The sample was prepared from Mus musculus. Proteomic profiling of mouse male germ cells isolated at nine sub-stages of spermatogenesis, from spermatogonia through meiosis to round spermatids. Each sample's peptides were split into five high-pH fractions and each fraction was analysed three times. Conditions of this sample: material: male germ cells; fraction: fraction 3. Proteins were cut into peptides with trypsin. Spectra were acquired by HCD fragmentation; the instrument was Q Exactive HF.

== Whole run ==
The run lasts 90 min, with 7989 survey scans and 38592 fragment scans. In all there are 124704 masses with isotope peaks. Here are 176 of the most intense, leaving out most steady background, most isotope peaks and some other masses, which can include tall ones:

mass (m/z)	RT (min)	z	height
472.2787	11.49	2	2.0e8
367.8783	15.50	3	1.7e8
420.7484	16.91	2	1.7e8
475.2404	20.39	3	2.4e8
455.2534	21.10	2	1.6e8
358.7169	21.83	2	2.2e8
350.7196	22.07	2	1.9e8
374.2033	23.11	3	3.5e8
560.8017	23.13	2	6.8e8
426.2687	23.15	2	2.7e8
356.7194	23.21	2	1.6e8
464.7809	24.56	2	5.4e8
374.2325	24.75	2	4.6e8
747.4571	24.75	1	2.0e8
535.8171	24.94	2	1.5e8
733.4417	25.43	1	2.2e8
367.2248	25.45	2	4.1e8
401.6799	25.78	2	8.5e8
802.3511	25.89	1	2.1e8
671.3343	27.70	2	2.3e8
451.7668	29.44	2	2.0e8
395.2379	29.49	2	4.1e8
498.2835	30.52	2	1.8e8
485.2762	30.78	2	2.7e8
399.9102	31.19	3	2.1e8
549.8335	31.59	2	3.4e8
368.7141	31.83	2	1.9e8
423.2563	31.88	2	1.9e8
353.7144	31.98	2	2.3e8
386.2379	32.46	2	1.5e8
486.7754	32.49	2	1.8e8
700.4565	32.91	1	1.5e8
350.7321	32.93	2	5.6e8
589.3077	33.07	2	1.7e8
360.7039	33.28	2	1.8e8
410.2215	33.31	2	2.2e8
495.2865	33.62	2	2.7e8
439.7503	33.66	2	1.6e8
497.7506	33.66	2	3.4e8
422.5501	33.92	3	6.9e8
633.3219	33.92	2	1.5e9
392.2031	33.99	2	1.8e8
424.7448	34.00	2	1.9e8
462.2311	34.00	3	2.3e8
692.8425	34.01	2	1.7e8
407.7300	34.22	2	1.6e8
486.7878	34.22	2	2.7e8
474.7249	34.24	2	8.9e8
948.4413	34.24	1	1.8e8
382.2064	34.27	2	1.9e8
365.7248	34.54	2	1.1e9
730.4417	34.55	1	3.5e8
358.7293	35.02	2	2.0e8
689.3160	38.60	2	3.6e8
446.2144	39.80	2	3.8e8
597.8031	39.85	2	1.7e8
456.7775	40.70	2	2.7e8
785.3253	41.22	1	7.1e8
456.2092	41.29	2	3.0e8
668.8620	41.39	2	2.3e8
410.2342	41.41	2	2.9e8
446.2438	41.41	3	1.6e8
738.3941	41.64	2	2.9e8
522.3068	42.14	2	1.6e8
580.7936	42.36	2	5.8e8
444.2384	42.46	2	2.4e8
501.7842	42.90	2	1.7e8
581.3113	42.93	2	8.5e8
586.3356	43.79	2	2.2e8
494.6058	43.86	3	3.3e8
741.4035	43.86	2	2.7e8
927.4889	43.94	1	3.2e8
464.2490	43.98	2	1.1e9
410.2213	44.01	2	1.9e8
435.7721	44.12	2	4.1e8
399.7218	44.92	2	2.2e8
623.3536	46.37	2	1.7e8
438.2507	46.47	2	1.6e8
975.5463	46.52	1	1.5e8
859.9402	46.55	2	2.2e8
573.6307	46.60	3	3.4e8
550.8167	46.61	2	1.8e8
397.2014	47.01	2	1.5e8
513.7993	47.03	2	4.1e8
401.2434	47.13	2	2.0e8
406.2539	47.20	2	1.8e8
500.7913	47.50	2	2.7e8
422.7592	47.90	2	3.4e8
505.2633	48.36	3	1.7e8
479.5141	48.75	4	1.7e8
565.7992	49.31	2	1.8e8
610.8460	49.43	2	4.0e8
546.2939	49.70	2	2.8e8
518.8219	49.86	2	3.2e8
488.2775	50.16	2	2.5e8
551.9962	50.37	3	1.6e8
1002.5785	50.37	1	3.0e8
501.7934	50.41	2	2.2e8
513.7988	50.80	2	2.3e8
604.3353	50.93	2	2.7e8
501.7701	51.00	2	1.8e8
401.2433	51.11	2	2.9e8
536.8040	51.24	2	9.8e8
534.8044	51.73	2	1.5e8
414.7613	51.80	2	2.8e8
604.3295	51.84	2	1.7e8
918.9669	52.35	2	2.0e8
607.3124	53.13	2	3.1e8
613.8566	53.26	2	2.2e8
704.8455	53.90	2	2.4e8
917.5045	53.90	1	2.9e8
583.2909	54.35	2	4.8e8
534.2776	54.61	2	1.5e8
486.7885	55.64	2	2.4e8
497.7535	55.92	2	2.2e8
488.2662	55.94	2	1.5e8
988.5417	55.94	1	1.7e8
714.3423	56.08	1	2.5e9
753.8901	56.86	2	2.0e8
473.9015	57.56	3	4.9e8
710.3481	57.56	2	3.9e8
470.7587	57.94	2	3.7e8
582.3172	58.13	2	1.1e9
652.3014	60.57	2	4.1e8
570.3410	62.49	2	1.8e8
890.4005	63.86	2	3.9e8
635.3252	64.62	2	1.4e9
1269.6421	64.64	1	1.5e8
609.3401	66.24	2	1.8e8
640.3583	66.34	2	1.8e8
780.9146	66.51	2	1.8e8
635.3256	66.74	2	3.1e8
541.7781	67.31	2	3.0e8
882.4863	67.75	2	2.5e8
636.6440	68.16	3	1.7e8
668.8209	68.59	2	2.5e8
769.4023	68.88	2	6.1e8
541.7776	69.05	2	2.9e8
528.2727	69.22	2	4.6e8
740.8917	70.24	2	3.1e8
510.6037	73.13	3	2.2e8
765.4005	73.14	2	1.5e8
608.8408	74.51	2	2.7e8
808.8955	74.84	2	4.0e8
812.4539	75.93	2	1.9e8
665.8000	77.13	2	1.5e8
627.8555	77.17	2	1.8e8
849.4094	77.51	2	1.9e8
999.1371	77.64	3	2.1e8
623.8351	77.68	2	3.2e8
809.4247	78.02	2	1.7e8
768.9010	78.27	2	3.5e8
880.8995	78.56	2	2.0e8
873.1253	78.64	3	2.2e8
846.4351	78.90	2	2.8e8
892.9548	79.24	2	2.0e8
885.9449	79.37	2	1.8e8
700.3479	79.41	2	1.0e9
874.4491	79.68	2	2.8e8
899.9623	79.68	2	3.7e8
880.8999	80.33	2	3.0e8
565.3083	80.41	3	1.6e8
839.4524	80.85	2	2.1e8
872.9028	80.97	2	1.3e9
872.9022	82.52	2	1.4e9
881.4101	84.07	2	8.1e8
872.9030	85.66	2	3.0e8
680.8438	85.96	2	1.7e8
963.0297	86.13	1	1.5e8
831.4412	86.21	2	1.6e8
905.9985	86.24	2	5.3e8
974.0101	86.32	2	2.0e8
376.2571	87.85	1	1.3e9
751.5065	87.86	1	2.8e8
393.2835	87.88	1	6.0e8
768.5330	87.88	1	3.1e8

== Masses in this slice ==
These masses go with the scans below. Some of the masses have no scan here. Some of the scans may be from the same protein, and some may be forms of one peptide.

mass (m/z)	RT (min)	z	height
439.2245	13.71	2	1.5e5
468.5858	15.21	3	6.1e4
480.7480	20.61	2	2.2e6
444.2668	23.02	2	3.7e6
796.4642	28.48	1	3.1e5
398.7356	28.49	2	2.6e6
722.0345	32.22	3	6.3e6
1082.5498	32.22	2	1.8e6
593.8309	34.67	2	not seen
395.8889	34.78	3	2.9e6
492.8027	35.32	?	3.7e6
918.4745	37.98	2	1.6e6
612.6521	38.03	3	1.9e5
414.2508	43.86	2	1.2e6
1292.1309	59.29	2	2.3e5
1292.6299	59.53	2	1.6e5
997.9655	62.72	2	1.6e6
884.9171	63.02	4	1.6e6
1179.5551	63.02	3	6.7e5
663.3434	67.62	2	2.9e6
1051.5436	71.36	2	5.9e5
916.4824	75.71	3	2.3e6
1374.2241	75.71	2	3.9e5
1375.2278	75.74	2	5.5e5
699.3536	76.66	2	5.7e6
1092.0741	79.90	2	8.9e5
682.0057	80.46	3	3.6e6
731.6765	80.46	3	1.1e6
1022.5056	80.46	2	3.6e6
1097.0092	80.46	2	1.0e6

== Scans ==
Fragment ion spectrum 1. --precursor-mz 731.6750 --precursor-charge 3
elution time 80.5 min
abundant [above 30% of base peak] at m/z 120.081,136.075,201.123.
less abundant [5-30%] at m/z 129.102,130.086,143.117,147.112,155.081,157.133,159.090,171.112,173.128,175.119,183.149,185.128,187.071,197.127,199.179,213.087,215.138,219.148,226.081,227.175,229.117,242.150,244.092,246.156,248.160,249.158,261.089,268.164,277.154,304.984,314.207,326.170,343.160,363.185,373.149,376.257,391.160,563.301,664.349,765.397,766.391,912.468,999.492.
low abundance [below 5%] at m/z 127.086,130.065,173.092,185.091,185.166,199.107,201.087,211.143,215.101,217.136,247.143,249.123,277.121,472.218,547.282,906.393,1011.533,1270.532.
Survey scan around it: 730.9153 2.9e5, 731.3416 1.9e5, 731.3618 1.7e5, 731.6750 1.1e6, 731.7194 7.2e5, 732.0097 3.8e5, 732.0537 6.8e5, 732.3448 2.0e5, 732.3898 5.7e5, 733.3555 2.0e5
Fragment assignments:
120.081: immonium F
129.102: y_1-H2O
130.086: y_1-NH3
147.112: y_1
173.092: y_3-H2O++
226.081: b_2-H2O
244.092: b_2
248.160: y_2
363.185: y_3
373.149: b_3-H2O
391.160: b_3
472.218: b_4-H2O
563.301: y_5
664.349: y_6
765.397: y_7
912.468: y_8
1011.533: y_9
Leading candidate: ENFVETEGEFVFTTSLDTK
Reliability: 99%
Could also be: none in contention
Protein: DNA ligase 1 (Lig1, P37913)

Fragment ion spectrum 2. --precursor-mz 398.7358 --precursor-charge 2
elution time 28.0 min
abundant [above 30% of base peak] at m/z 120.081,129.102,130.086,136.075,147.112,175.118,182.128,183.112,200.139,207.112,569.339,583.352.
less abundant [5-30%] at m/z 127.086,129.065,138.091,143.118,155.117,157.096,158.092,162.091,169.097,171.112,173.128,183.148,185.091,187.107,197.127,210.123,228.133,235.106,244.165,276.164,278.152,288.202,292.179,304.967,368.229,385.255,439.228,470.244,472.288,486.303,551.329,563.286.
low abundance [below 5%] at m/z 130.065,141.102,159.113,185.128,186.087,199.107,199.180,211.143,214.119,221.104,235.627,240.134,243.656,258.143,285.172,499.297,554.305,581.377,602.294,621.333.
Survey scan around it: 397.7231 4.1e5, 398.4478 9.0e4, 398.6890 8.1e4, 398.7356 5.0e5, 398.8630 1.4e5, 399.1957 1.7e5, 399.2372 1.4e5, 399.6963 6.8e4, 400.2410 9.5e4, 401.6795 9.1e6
Fragment assignments:
158.092: y_1-NH3
175.118: y_1
200.139: a_2
210.123: b_2-H2O
228.133: b_2
276.164: y_5-H2O++
285.172: y_5++
288.202: y_2
368.229: y_3-NH3
385.255: y_3
472.288: y_4
551.329: y_5-H2O
569.339: y_5
Leading candidate: QVPSPLR
Reliability: 99%
Could also be: none in contention
Protein: Integrator complex subunit 6 (Ints6, Q6PCM2)

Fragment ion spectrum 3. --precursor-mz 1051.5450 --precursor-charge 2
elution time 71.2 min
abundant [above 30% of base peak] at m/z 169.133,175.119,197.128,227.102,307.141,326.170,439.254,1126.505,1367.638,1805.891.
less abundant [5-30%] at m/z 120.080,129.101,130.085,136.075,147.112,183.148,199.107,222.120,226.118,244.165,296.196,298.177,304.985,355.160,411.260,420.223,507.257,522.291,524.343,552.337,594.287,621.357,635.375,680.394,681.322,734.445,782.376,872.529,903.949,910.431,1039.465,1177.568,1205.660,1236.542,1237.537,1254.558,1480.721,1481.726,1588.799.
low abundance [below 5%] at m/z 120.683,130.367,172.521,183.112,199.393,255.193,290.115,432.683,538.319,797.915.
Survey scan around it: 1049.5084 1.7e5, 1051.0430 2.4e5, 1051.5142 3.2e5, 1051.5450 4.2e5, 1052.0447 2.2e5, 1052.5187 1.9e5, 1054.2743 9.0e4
Fragment assignments:
129.101: y_1-H2O
130.085: y_1-NH3
147.112: y_1
169.133: a_2
197.128: b_2
199.107: int(PE-CO)
227.102: int(PE)
290.115: y_2-NH3
296.196: b_3
307.141: y_2
326.170: int(VPE)
420.223: y_3
439.254: int(PEVL)
507.257: y_4
522.291: b_5
552.337: int(PEVLL)
594.287: y_5
621.357: b_6
635.375: int(PVPEVL)
680.394: int(PEVLLQ)
681.322: y_6
734.445: b_7
782.376: y_7
910.431: y_9
1039.465: y_10
1126.505: y_11
1236.542: y_12-H2O
1237.537: y_12-NH3
1254.558: y_12
1367.638: y_13
1480.721: y_14
1481.726: y_14 isotope
1805.891: y_17
Leading candidate: VPVPEVLLQSEGATSSSIC[Carbamidomethyl]K picked at isotope +1
Reliability: 99%
Could also be: none in contention
Protein: Integrator complex subunit 1 (Ints1, Q6P4S8)

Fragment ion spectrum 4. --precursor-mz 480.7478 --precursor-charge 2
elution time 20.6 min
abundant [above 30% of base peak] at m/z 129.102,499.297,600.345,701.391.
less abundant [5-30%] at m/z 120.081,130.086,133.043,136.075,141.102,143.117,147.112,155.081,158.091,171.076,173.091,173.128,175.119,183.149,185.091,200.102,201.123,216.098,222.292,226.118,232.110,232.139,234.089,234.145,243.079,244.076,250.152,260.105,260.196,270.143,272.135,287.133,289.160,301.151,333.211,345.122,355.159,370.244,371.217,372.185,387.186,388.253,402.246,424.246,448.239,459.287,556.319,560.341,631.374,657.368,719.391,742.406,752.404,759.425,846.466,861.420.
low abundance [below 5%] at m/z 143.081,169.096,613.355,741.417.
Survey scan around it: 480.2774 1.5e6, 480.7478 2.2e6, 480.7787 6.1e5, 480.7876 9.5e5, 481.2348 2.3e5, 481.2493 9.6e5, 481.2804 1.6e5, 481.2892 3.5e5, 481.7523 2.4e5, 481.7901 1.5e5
Fragment assignments:
133.043: immonium C(cam)
158.091: y_1-NH3
175.119: y_1
232.110: a_2
250.152: y_4++
260.105: b_2
272.135: y_2-NH3
289.160: y_2
402.246: y_3
499.297: y_4
600.345: y_5
701.391: y_6
861.420: y_7
Leading candidate: VC[Carbamidomethyl]TTPINR
Reliability: 99%
Could also be: none in contention
Protein: Cytoplasmic polyadenylation element-binding protein 1 (Cpeb1, P70166)
Further peaks fit a co-eluting peptide: ISQATAQIK, 2+, precursor 480.28. Ions: y_1 147.112, b_2 201.123, y_2 260.196, y_3 388.253, y_4 459.287, y_5 560.341, y_6 631.374, y_8 846.466

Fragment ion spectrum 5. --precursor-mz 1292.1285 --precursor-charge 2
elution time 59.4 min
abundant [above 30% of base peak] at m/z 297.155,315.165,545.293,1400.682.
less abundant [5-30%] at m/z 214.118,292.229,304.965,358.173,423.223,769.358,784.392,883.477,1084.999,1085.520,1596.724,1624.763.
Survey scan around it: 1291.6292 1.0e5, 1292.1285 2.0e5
Fragment assignments:
214.118: b_2
297.155: b_3-H2O
315.165: b_3
423.223: int(PPLD)
545.293: y_5
1400.682: y_13
Leading candidate: VNTVPPLDSMQPGVC[Carbamidomethyl]QQSVPVSDK picked at isotope +1
Reliability: 60%
Could also be: something unlisted [40%]
Protein: Breast cancer type 1 susceptibility protein homolog (Brca1, P48754), if the peptide is right

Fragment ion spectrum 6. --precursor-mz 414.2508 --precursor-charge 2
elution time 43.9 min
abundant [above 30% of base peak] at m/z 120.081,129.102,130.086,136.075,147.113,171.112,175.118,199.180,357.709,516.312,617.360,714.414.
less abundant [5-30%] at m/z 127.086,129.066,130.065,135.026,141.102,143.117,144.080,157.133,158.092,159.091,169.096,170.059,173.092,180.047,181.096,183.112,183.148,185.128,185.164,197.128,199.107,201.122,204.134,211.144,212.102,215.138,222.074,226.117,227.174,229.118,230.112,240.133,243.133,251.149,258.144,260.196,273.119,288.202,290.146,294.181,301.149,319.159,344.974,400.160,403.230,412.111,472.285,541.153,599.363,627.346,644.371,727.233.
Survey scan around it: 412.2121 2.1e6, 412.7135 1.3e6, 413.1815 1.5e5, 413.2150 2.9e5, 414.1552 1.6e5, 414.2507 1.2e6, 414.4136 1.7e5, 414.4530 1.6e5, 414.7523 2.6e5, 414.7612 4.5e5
Fragment assignments:
158.092: y_1-NH3
175.118: y_1
183.148: a_2
211.144: b_2
273.119: y_2-NH3
290.146: y_2
294.181: b_3-H2O
357.709: y_6++
403.230: y_3
516.312: y_4
617.360: y_5
714.414: y_6
Leading candidate: IPTLIDR
Reliability: 99%
Could also be: none in contention
Protein: KAT8 regulatory NSL complex subunit 3 (Kansl3, A2RSY1)

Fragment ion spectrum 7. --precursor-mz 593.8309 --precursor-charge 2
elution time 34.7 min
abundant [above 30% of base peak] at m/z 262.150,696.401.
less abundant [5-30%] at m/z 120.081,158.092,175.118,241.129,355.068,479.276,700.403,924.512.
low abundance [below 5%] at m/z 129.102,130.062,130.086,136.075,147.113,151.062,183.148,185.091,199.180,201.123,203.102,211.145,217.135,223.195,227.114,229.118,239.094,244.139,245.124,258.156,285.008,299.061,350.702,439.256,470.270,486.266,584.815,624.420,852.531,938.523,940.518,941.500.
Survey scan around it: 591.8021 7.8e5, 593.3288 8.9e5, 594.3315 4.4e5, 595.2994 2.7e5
Fragment assignments:
158.092: y_1-NH3
175.118: y_1
183.148: int(PI-CO)
201.123: a_2
211.145: int(PI)
229.118: b_2
244.139: y_2-H2O
245.124: y_2-NH3
258.156: int(TR)
262.150: y_2
350.702: y_6++
439.256: int(PILD)
470.270: y_8-H2O++
479.276: y_8++
486.266: b_4
584.815: parent-NH3++
696.401: b_6
700.403: y_6
924.512: b_8
940.518: y_8-NH3
Leading candidate: LDTRPILDSR picked at isotope +1
Reliability: 99%
Could also be: none in contention
Protein: Cytoplasmic polyadenylation element-binding protein 1 (Cpeb1, P70166)

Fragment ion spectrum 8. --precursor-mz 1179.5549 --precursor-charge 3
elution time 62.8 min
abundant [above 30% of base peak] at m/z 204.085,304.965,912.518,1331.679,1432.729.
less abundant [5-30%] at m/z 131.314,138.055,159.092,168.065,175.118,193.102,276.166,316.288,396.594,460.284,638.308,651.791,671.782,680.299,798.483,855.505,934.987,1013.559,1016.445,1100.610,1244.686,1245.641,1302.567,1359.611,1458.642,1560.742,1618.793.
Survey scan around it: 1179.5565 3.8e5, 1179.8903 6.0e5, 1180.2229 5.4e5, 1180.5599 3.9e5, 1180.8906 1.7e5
Fragment assignments:
159.092: immonium W
175.118: y_1
276.166: y_2
460.284: y_4
638.308: b_5
651.791: b_11++
671.782: b_12-NH3++
680.299: b_12++
798.483: y_7
855.505: y_8
912.518: y_9
1013.559: y_10
1016.445: b_8
1100.610: y_11
1302.567: b_11
1331.679: y_14
1359.611: b_12
1432.729: y_15
1458.642: b_13
1618.793: y_16
Leading candidate: RTEHNQSYSQAGVTETEWTSGSSTGGPLQALTR
Reliability: 90%
Could also be: none in contention
Protein: Lamina-associated polypeptide 2, isoforms beta/delta/epsilon/gamma (Tmpo, Q61029)

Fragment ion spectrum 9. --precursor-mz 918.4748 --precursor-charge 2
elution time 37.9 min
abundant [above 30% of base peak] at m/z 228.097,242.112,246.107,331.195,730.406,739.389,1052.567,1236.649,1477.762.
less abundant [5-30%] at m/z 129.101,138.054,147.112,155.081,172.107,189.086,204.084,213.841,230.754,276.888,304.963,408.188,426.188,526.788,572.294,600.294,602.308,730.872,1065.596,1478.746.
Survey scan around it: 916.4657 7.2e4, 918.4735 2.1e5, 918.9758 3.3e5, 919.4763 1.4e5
Fragment assignments:
129.101: y_1-H2O
147.112: y_1
155.081: int(PG)
189.086: b_2
228.097: b_3-H2O
242.112: int(PGS)
246.107: b_3
526.788: y_11++
600.294: b_7
730.406: y_7
730.872: y_16-NH3++
739.389: y_16++
1052.567: y_11
1236.649: y_13
1477.762: y_16
Leading candidate: TSGLPGSPSPGPAPQATSVK
Reliability: 90%
Could also be: none in contention
Protein: KAT8 regulatory NSL complex subunit 3 (Kansl3, A2RSY1)

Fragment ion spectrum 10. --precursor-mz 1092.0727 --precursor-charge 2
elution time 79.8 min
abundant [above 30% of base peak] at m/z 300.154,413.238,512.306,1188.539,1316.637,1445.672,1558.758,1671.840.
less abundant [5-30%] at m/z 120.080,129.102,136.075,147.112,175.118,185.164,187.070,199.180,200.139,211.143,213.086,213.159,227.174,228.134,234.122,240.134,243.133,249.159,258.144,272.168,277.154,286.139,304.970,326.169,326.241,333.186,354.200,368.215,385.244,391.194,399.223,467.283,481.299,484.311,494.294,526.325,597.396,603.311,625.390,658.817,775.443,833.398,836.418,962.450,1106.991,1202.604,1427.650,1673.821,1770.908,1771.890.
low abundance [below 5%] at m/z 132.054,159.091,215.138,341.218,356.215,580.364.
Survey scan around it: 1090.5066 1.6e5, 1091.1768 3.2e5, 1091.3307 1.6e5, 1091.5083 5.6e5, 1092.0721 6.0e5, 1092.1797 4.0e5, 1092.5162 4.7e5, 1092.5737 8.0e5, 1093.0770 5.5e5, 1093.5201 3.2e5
Fragment assignments:
159.091: immonium W
175.118: y_1
185.164: int(LV-CO)
187.070: b_2
199.180: int(LL-CO)
213.159: int(LV)
215.138: int(EL-CO)
227.174: int(LL)
240.134: int(EK-H2O)
243.133: int(EL)
258.144: int(EK)
300.154: b_3
326.241: int(LLV)
333.186: y_3
356.215: int(ELL)
385.244: a_4
413.238: b_4
484.311: a_5
494.294: b_5-H2O
512.306: b_5
597.396: a_6
625.390: b_6
658.817: y_10++
833.398: y_6
836.418: y_13++
962.450: y_7
1188.539: y_9
1316.637: y_10
1445.672: y_11
1558.758: y_12
1671.840: y_13
1770.908: y_14
Leading candidate: GELLVIIEKPEEQWWSAR
Reliability: 99%
Could also be: none in contention
Protein: Crk-like protein (Crkl, P47941)

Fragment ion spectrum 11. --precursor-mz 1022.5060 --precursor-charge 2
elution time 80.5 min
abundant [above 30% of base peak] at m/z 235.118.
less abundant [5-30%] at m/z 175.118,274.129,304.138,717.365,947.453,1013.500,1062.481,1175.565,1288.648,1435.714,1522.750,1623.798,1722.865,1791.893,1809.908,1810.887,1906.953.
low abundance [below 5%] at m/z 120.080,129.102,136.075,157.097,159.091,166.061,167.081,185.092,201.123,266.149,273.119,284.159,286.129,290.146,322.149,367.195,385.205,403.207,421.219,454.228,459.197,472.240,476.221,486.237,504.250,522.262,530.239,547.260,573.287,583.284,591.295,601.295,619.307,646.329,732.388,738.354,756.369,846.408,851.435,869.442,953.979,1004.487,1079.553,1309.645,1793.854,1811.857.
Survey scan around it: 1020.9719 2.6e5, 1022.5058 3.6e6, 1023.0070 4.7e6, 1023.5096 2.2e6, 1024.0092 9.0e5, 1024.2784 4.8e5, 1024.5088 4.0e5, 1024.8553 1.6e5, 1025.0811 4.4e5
Fragment assignments:
120.080: immonium F
157.097: int(PS-CO)
159.091: immonium W
167.081: int(PS-H2O)
175.118: y_1
185.092: int(PS)
201.123: int(VT)
235.118: b_2
266.149: int(PSV-H2O)
273.119: y_2-NH3
284.159: int(PSV)
290.146: y_2
304.138: b_3-H2O
322.149: b_3
385.205: int(PSVT)
403.207: b_4-H2O
421.219: b_4
459.197: y_3-NH3
472.240: int(PSVTS)
476.221: y_3
504.250: b_5-H2O
522.262: b_5
530.239: y_4-NH3
547.260: y_4
619.307: int(PSVTSF)
646.329: y_5
717.365: y_6
738.354: b_7-H2O
756.369: b_7
846.408: y_7
851.435: b_8-H2O
869.442: b_8
947.453: y_8
953.979: y_17++
1013.500: parent-H2O++
1062.481: y_9
1079.553: b_10-H2O
1175.565: y_10
1288.648: y_11
1309.645: b_12-H2O
1435.714: y_12
1522.750: y_13
1623.798: y_14
1722.865: y_15
1791.893: y_16-H2O
1809.908: y_16
1906.953: y_17
Leading candidate: HPSVTSFILDTEAVAWDR
Reliability: 99%
Could also be: none in contention
Protein: DNA ligase 1 (Lig1, P37913)

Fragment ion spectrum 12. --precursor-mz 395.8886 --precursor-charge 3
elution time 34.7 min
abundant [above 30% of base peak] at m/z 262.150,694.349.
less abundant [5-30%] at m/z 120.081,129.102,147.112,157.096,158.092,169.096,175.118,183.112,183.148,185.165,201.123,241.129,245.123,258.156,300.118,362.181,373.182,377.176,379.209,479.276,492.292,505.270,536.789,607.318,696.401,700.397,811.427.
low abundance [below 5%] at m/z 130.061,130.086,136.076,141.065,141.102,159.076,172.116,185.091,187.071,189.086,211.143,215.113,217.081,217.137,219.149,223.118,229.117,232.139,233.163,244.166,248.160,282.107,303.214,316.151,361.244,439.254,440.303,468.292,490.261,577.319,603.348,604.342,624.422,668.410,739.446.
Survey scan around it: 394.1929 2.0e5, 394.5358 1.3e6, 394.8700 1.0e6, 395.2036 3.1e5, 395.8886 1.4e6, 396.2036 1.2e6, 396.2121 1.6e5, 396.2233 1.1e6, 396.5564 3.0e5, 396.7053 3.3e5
Fragment assignments:
158.092: y_1-NH3
175.118: y_1
183.148: int(PI-CO)
189.086: int(DT-CO)
201.123: a_2
211.143: int(PI)
217.081: int(DT)
229.117: b_2
245.123: y_2-NH3
258.156: int(TR)
262.150: y_2
316.151: int(LDS)
373.182: int(DTR)
377.176: y_3
439.254: int(PILD)
468.292: int(TRPI)
479.276: y_8++
490.261: y_4
536.789: y_9++
603.348: y_5
668.410: a_6
696.401: b_6
700.397: y_6
Leading candidate: LDTRPILDSR
Reliability: 99%
Could also be: none in contention
Protein: Cytoplasmic polyadenylation element-binding protein 1 (Cpeb1, P70166)

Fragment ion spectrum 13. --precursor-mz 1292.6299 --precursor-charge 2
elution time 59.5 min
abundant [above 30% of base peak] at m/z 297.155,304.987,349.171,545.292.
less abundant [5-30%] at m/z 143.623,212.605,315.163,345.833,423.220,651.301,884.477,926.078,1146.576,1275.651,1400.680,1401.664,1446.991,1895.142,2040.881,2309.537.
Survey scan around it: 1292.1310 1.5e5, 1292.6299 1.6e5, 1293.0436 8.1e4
Fragment assignments:
297.155: b_3-H2O
315.163: b_3
349.171: y_3
545.292: y_5
1400.680: y_13
Leading candidate: VNTVPPLDSMQPGVC[Carbamidomethyl]QQSVPVSDK picked at isotope +2
Reliability: 60%
Could also be: something unlisted [40%]
Protein: Breast cancer type 1 susceptibility protein homolog (Brca1, P48754), if the peptide is right

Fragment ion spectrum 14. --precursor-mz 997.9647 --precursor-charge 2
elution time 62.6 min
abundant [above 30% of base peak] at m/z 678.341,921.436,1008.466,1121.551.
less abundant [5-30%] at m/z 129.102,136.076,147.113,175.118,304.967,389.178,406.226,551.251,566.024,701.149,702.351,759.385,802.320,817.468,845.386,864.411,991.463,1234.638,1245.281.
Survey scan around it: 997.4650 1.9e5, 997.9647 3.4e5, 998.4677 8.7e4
Fragment assignments: no ion series assigned
Leading candidate: not identified

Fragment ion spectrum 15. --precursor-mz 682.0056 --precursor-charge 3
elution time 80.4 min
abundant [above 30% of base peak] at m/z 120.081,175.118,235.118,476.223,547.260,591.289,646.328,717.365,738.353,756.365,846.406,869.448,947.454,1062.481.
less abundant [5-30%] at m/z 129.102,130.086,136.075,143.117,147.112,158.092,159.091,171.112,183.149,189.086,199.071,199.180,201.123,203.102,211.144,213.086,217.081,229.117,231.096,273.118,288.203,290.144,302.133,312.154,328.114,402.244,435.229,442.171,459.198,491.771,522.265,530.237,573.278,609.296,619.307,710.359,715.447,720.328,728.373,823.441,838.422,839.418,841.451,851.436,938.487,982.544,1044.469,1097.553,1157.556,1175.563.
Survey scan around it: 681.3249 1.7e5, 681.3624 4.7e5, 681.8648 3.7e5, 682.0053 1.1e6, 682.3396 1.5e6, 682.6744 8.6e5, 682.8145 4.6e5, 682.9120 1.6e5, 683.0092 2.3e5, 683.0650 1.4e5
The same neutral mass as scan 11, at another charge and at about the same time. Shared peaks include scan 11's y_3, y_4, y_5, y_6, y_7, y_8, y_9 and y_10.
Fragment assignments:
120.081: immonium F
143.117: int(AV-CO)
158.092: y_1-NH3
159.091: immonium W
171.112: int(AV)
175.118: y_1
189.086: int(TS)
199.071: int(DT-H2O)
201.123: int(VT)
203.102: int(TE-CO)
213.086: int(TE-H2O)
217.081: int(DT)
229.117: int(LD)
231.096: int(TE)
235.118: b_2
273.118: y_2-NH3
290.144: y_2
302.133: int(TEA)
435.229: b_8++
459.198: y_3-NH3
476.223: y_3
491.771: b_9++
522.265: b_5
530.237: y_4-NH3
547.260: y_4
591.289: b_6-H2O
609.296: b_6
619.307: int(PSVTSF)
646.328: y_5
717.365: y_6
728.373: a_7
738.353: b_7-H2O
756.365: b_7
841.451: a_8
846.406: y_7
851.436: b_8-H2O
869.448: b_8
947.454: y_8
1044.469: y_9-H2O
1062.481: y_9
1097.553: b_10
1157.556: y_10-H2O
1175.563: y_10
Leading candidate: HPSVTSFILDTEAVAWDR
Reliability: 99%
Could also be: none in contention
Protein: DNA ligase 1 (Lig1, P37913)

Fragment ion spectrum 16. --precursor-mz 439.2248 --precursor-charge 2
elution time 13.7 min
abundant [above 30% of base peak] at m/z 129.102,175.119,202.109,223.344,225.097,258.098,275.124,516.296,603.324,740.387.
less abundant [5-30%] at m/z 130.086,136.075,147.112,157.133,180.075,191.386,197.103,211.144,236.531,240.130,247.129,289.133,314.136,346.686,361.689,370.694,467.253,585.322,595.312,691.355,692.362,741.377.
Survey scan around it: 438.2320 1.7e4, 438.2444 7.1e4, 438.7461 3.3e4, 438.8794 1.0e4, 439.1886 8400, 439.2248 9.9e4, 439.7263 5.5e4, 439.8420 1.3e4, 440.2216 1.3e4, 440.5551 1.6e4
Fragment assignments:
175.119: y_1
197.103: int(HS-CO)
211.144: int(PL)
225.097: int(HS)
247.129: a_2
275.124: b_2
289.133: y_2-NH3
361.689: y_6-H2O++
370.694: y_6++
516.296: y_4
585.322: y_5-H2O
603.324: y_5
740.387: y_6
Leading candidate: HHSPLMR
Reliability: 99%
Could also be: none in contention
Protein: Cytoplasmic polyadenylation element-binding protein 1 (Cpeb1, P70166)

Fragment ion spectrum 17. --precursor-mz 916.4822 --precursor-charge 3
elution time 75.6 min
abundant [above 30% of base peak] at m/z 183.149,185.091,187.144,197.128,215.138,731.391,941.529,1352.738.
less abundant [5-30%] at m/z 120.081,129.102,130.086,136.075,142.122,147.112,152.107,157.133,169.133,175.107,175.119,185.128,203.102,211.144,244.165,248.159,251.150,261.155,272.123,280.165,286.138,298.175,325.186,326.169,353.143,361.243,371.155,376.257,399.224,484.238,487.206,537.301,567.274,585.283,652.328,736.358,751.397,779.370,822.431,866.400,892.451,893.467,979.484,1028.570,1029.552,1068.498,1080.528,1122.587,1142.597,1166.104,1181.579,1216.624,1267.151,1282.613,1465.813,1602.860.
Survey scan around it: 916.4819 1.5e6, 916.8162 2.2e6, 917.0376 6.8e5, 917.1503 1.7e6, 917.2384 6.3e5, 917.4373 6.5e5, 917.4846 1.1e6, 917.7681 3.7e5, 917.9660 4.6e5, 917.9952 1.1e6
Fragment assignments:
129.102: y_1-H2O
130.086: y_1-NH3
147.112: y_1
175.107: int(TT-CO)
183.149: int(LP-CO)
185.091: int(SP)
187.144: a_2
197.128: b_2-H2O
203.102: int(TT)
211.144: int(LP)
215.138: b_2
248.159: y_2
251.150: int(LH)
298.175: b_3-H2O
325.186: int(PLN)
361.243: y_3
371.155: int(PGSE)
399.224: b_4-H2O
484.238: int(PGSEL)
585.283: int(PGSELT)
731.391: y_7
941.529: y_9
1028.570: y_10
1122.587: y_21++
1142.597: y_11
1166.104: y_22++
1216.624: y_23++
1267.151: y_24++
1282.613: b_12
1352.738: y_13
1465.813: y_14
1602.860: y_15
Leading candidate: LTTTSGVQDELHLPLNSPLPGSELTK
Reliability: 99%
Could also be: none in contention
Protein: Integrator complex subunit 6 (Ints6, Q6PCM2)

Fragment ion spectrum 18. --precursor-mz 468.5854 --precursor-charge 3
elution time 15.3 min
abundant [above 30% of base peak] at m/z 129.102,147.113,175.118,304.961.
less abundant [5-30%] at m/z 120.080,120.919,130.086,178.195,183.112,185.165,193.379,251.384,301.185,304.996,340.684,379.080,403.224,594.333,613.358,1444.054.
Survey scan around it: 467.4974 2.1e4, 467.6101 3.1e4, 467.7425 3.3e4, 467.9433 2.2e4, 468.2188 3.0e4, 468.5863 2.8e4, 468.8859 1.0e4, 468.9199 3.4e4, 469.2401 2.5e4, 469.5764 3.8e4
Fragment assignments: no ion series assigned
Leading candidate: no reliable match

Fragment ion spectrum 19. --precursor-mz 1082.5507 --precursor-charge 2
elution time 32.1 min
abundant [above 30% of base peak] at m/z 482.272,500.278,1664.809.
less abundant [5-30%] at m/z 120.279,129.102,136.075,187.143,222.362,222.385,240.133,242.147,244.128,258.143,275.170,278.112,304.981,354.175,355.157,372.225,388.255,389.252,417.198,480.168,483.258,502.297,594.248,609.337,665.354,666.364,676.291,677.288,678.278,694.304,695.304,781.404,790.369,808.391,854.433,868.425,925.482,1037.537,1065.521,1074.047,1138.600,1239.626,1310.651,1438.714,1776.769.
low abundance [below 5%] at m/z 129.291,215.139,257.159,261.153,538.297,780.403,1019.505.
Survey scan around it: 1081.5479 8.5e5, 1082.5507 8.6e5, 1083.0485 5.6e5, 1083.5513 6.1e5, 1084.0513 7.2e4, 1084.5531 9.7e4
Fragment assignments:
136.075: immonium Y
240.133: int(VAS-H2O)
244.128: b_2
257.159: int(KQ)
258.143: int(VAS)
355.157: int(QPE)
372.225: b_3
482.272: b_4-H2O
483.258: b_4-NH3
500.278: b_4
538.297: y_4
609.337: y_5
854.433: b_7
925.482: b_8
1037.537: y_9
1074.047: parent-NH3++
1138.600: y_10
1239.626: y_11
1310.651: y_12
1438.714: y_13
1664.809: y_15
Leading candidate: KDKQPEQATTSNQVASLYR
Reliability: 99%
Could also be: none in contention
Protein: DNA ligase 1 (Lig1, P37913)

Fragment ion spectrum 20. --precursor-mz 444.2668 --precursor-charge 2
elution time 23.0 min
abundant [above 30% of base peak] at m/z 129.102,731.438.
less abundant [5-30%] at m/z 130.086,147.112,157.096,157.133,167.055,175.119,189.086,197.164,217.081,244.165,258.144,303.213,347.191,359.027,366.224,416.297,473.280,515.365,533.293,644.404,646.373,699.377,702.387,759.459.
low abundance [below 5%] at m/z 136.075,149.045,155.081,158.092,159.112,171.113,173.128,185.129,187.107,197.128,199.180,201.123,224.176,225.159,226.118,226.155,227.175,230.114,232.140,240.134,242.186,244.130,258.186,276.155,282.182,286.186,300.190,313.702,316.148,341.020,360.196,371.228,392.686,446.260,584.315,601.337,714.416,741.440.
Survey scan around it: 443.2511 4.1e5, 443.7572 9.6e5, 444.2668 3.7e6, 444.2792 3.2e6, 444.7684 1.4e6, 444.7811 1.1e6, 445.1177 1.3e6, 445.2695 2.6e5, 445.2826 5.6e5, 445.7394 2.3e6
Fragment assignments:
129.102: a_2
157.096: b_2
158.092: y_1-NH3
159.112: int(VS-CO)
175.119: y_1
187.107: int(VS)
189.086: int(SE-CO)
217.081: int(SE)
226.118: b_3-H2O
244.130: b_3
258.186: y_4++
286.186: y_2-NH3
303.213: y_2
313.702: y_5-H2O++
316.148: int(VSE)
366.224: y_6++
416.297: y_3
515.365: y_4
644.404: y_5
714.416: y_6-NH3
731.438: y_6
Leading candidate: GVSEVLKR
Reliability: 99%
Could also be: none in contention
Protein: DNA ligase 1 (Lig1, P37913)
Further peaks fit a co-eluting peptide: KLLSVAEK, 2+, precursor 444.28. Ions: y_1 147.112, b_2 242.186, y_2 276.155, y_3 347.191, y_4 446.260, y_5 533.293, y_6 646.373, y_7 759.459

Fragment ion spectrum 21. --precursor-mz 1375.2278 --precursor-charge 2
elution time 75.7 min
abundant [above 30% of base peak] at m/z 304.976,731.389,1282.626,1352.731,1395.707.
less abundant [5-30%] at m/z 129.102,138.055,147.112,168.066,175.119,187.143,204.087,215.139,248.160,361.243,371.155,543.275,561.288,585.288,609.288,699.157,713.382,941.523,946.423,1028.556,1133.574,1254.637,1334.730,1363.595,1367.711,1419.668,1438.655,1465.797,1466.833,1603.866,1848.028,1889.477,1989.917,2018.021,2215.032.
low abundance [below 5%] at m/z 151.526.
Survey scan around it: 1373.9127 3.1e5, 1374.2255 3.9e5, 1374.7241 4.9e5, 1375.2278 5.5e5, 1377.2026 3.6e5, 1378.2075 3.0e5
Fragment assignments:
129.102: y_1-H2O
147.112: y_1
187.143: a_2
215.139: b_2
248.160: y_2
361.243: y_3
371.155: int(PGSE)
543.275: b_6-H2O
561.288: b_6
585.288: int(PGSELT)
713.382: y_7-H2O
731.389: y_7
941.523: y_9
1028.556: y_10
1282.626: b_12
1334.730: y_13-H2O
1352.731: y_13
1367.711: a_13
1395.707: b_13
1465.797: y_14
Leading candidate: LTTTSGVQDELHLPLNSPLPGSELTK picked at isotope +2
Reliability: 90%
Could also be: none in contention
Protein: Integrator complex subunit 6 (Ints6, Q6PCM2)

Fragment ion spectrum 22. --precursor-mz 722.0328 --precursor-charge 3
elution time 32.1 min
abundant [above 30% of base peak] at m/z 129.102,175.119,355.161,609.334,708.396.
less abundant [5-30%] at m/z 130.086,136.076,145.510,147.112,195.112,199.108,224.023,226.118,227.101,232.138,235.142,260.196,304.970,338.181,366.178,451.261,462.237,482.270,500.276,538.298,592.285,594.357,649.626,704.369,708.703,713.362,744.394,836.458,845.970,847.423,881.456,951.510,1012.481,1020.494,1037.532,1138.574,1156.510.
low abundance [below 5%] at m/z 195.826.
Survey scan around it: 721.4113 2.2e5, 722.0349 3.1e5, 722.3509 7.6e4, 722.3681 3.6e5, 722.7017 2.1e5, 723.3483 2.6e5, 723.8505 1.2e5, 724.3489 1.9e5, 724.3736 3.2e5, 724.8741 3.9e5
The same neutral mass as scan 19, at another charge and at about the same time. Recurring here: scan 19's b_4, y_4, y_5, y_9 and y_10.
Fragment assignments:
136.076: immonium Y
175.119: y_1
226.118: b_2-H2O
227.101: b_2-NH3
338.181: y_2
355.161: int(QPE)
451.261: y_3
482.270: b_4-H2O
500.276: b_4
538.298: y_4
609.334: y_5
708.396: y_6
836.458: y_7
1020.494: y_9-NH3
1037.532: y_9
1138.574: y_10
Leading candidate: KDKQPEQATTSNQVASLYR
Reliability: 99%
Could also be: none in contention
Protein: DNA ligase 1 (Lig1, P37913)

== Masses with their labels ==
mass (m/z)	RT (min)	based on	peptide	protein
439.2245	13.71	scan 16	HHSPLMR	Cpeb1
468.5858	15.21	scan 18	unknown	-
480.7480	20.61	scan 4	VC[Carbamidomethyl]TTPINR	Cpeb1
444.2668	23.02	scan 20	GVSEVLKR	Lig1
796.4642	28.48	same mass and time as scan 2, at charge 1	QVPSPLR	Ints6
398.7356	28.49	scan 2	QVPSPLR	Ints6
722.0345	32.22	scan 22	KDKQPEQATTSNQVASLYR	Lig1
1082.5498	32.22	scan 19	KDKQPEQATTSNQVASLYR	Lig1
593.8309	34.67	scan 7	LDTRPILDSR picked at isotope +1	Cpeb1
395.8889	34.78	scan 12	LDTRPILDSR	Cpeb1
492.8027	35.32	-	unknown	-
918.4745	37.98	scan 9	TSGLPGSPSPGPAPQATSVK	Kansl3
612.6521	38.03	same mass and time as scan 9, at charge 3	TSGLPGSPSPGPAPQATSVK	Kansl3
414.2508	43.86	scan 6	IPTLIDR	Kansl3
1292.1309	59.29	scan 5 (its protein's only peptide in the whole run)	VNTVPPLDSMQPGVC[Carbamidomethyl]QQSVPVSDK picked at isotope +1 (uncertain)	Brca1, if the peptide is right (rests on one peptide)
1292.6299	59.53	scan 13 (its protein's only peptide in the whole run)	VNTVPPLDSMQPGVC[Carbamidomethyl]QQSVPVSDK picked at isotope +2 (uncertain)	Brca1, if the peptide is right (rests on one peptide)
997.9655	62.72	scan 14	unknown	-
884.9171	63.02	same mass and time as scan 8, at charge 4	RTEHNQSYSQAGVTETEWTSGSSTGGPLQALTR	Tmpo
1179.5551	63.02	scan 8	RTEHNQSYSQAGVTETEWTSGSSTGGPLQALTR	Tmpo
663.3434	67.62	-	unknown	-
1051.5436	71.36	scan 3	VPVPEVLLQSEGATSSSIC[Carbamidomethyl]K picked at isotope +1	Ints1
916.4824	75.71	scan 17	LTTTSGVQDELHLPLNSPLPGSELTK	Ints6
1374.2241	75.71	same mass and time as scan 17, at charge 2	LTTTSGVQDELHLPLNSPLPGSELTK	Ints6
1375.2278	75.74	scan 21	LTTTSGVQDELHLPLNSPLPGSELTK picked at isotope +2	Ints6
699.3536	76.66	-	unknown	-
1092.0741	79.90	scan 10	GELLVIIEKPEEQWWSAR	Crkl
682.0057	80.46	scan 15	HPSVTSFILDTEAVAWDR	Lig1
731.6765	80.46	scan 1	ENFVETEGEFVFTTSLDTK	Lig1
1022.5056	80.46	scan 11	HPSVTSFILDTEAVAWDR	Lig1
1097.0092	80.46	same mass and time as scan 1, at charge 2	ENFVETEGEFVFTTSLDTK	Lig1

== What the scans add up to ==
- Scans 1, 11, 15, 19, 20 and 22: 4 peptides of DNA ligase 1 (Lig1, P37913). These scans cover residues 548-555, 608-625, 682-700 and 878-896 of its 916 residues.
- Scans 2, 17 and 21: 2 peptides of Integrator complex subunit 6 (Ints6, Q6PCM2). These scans cover residues 134-159 and 595-601 of its 883 residues.
- Scans 4, 7, 12 and 16: 3 peptides of Cytoplasmic polyadenylation element-binding protein 1 (Cpeb1, P70166). These scans cover residues 49-56, 169-178 and 551-557 of its 561 residues.
- Scans 6 and 9: 2 peptides of KAT8 regulatory NSL complex subunit 3 (Kansl3, A2RSY1). These scans cover residues 222-228 and 764-783 of its 903 residues.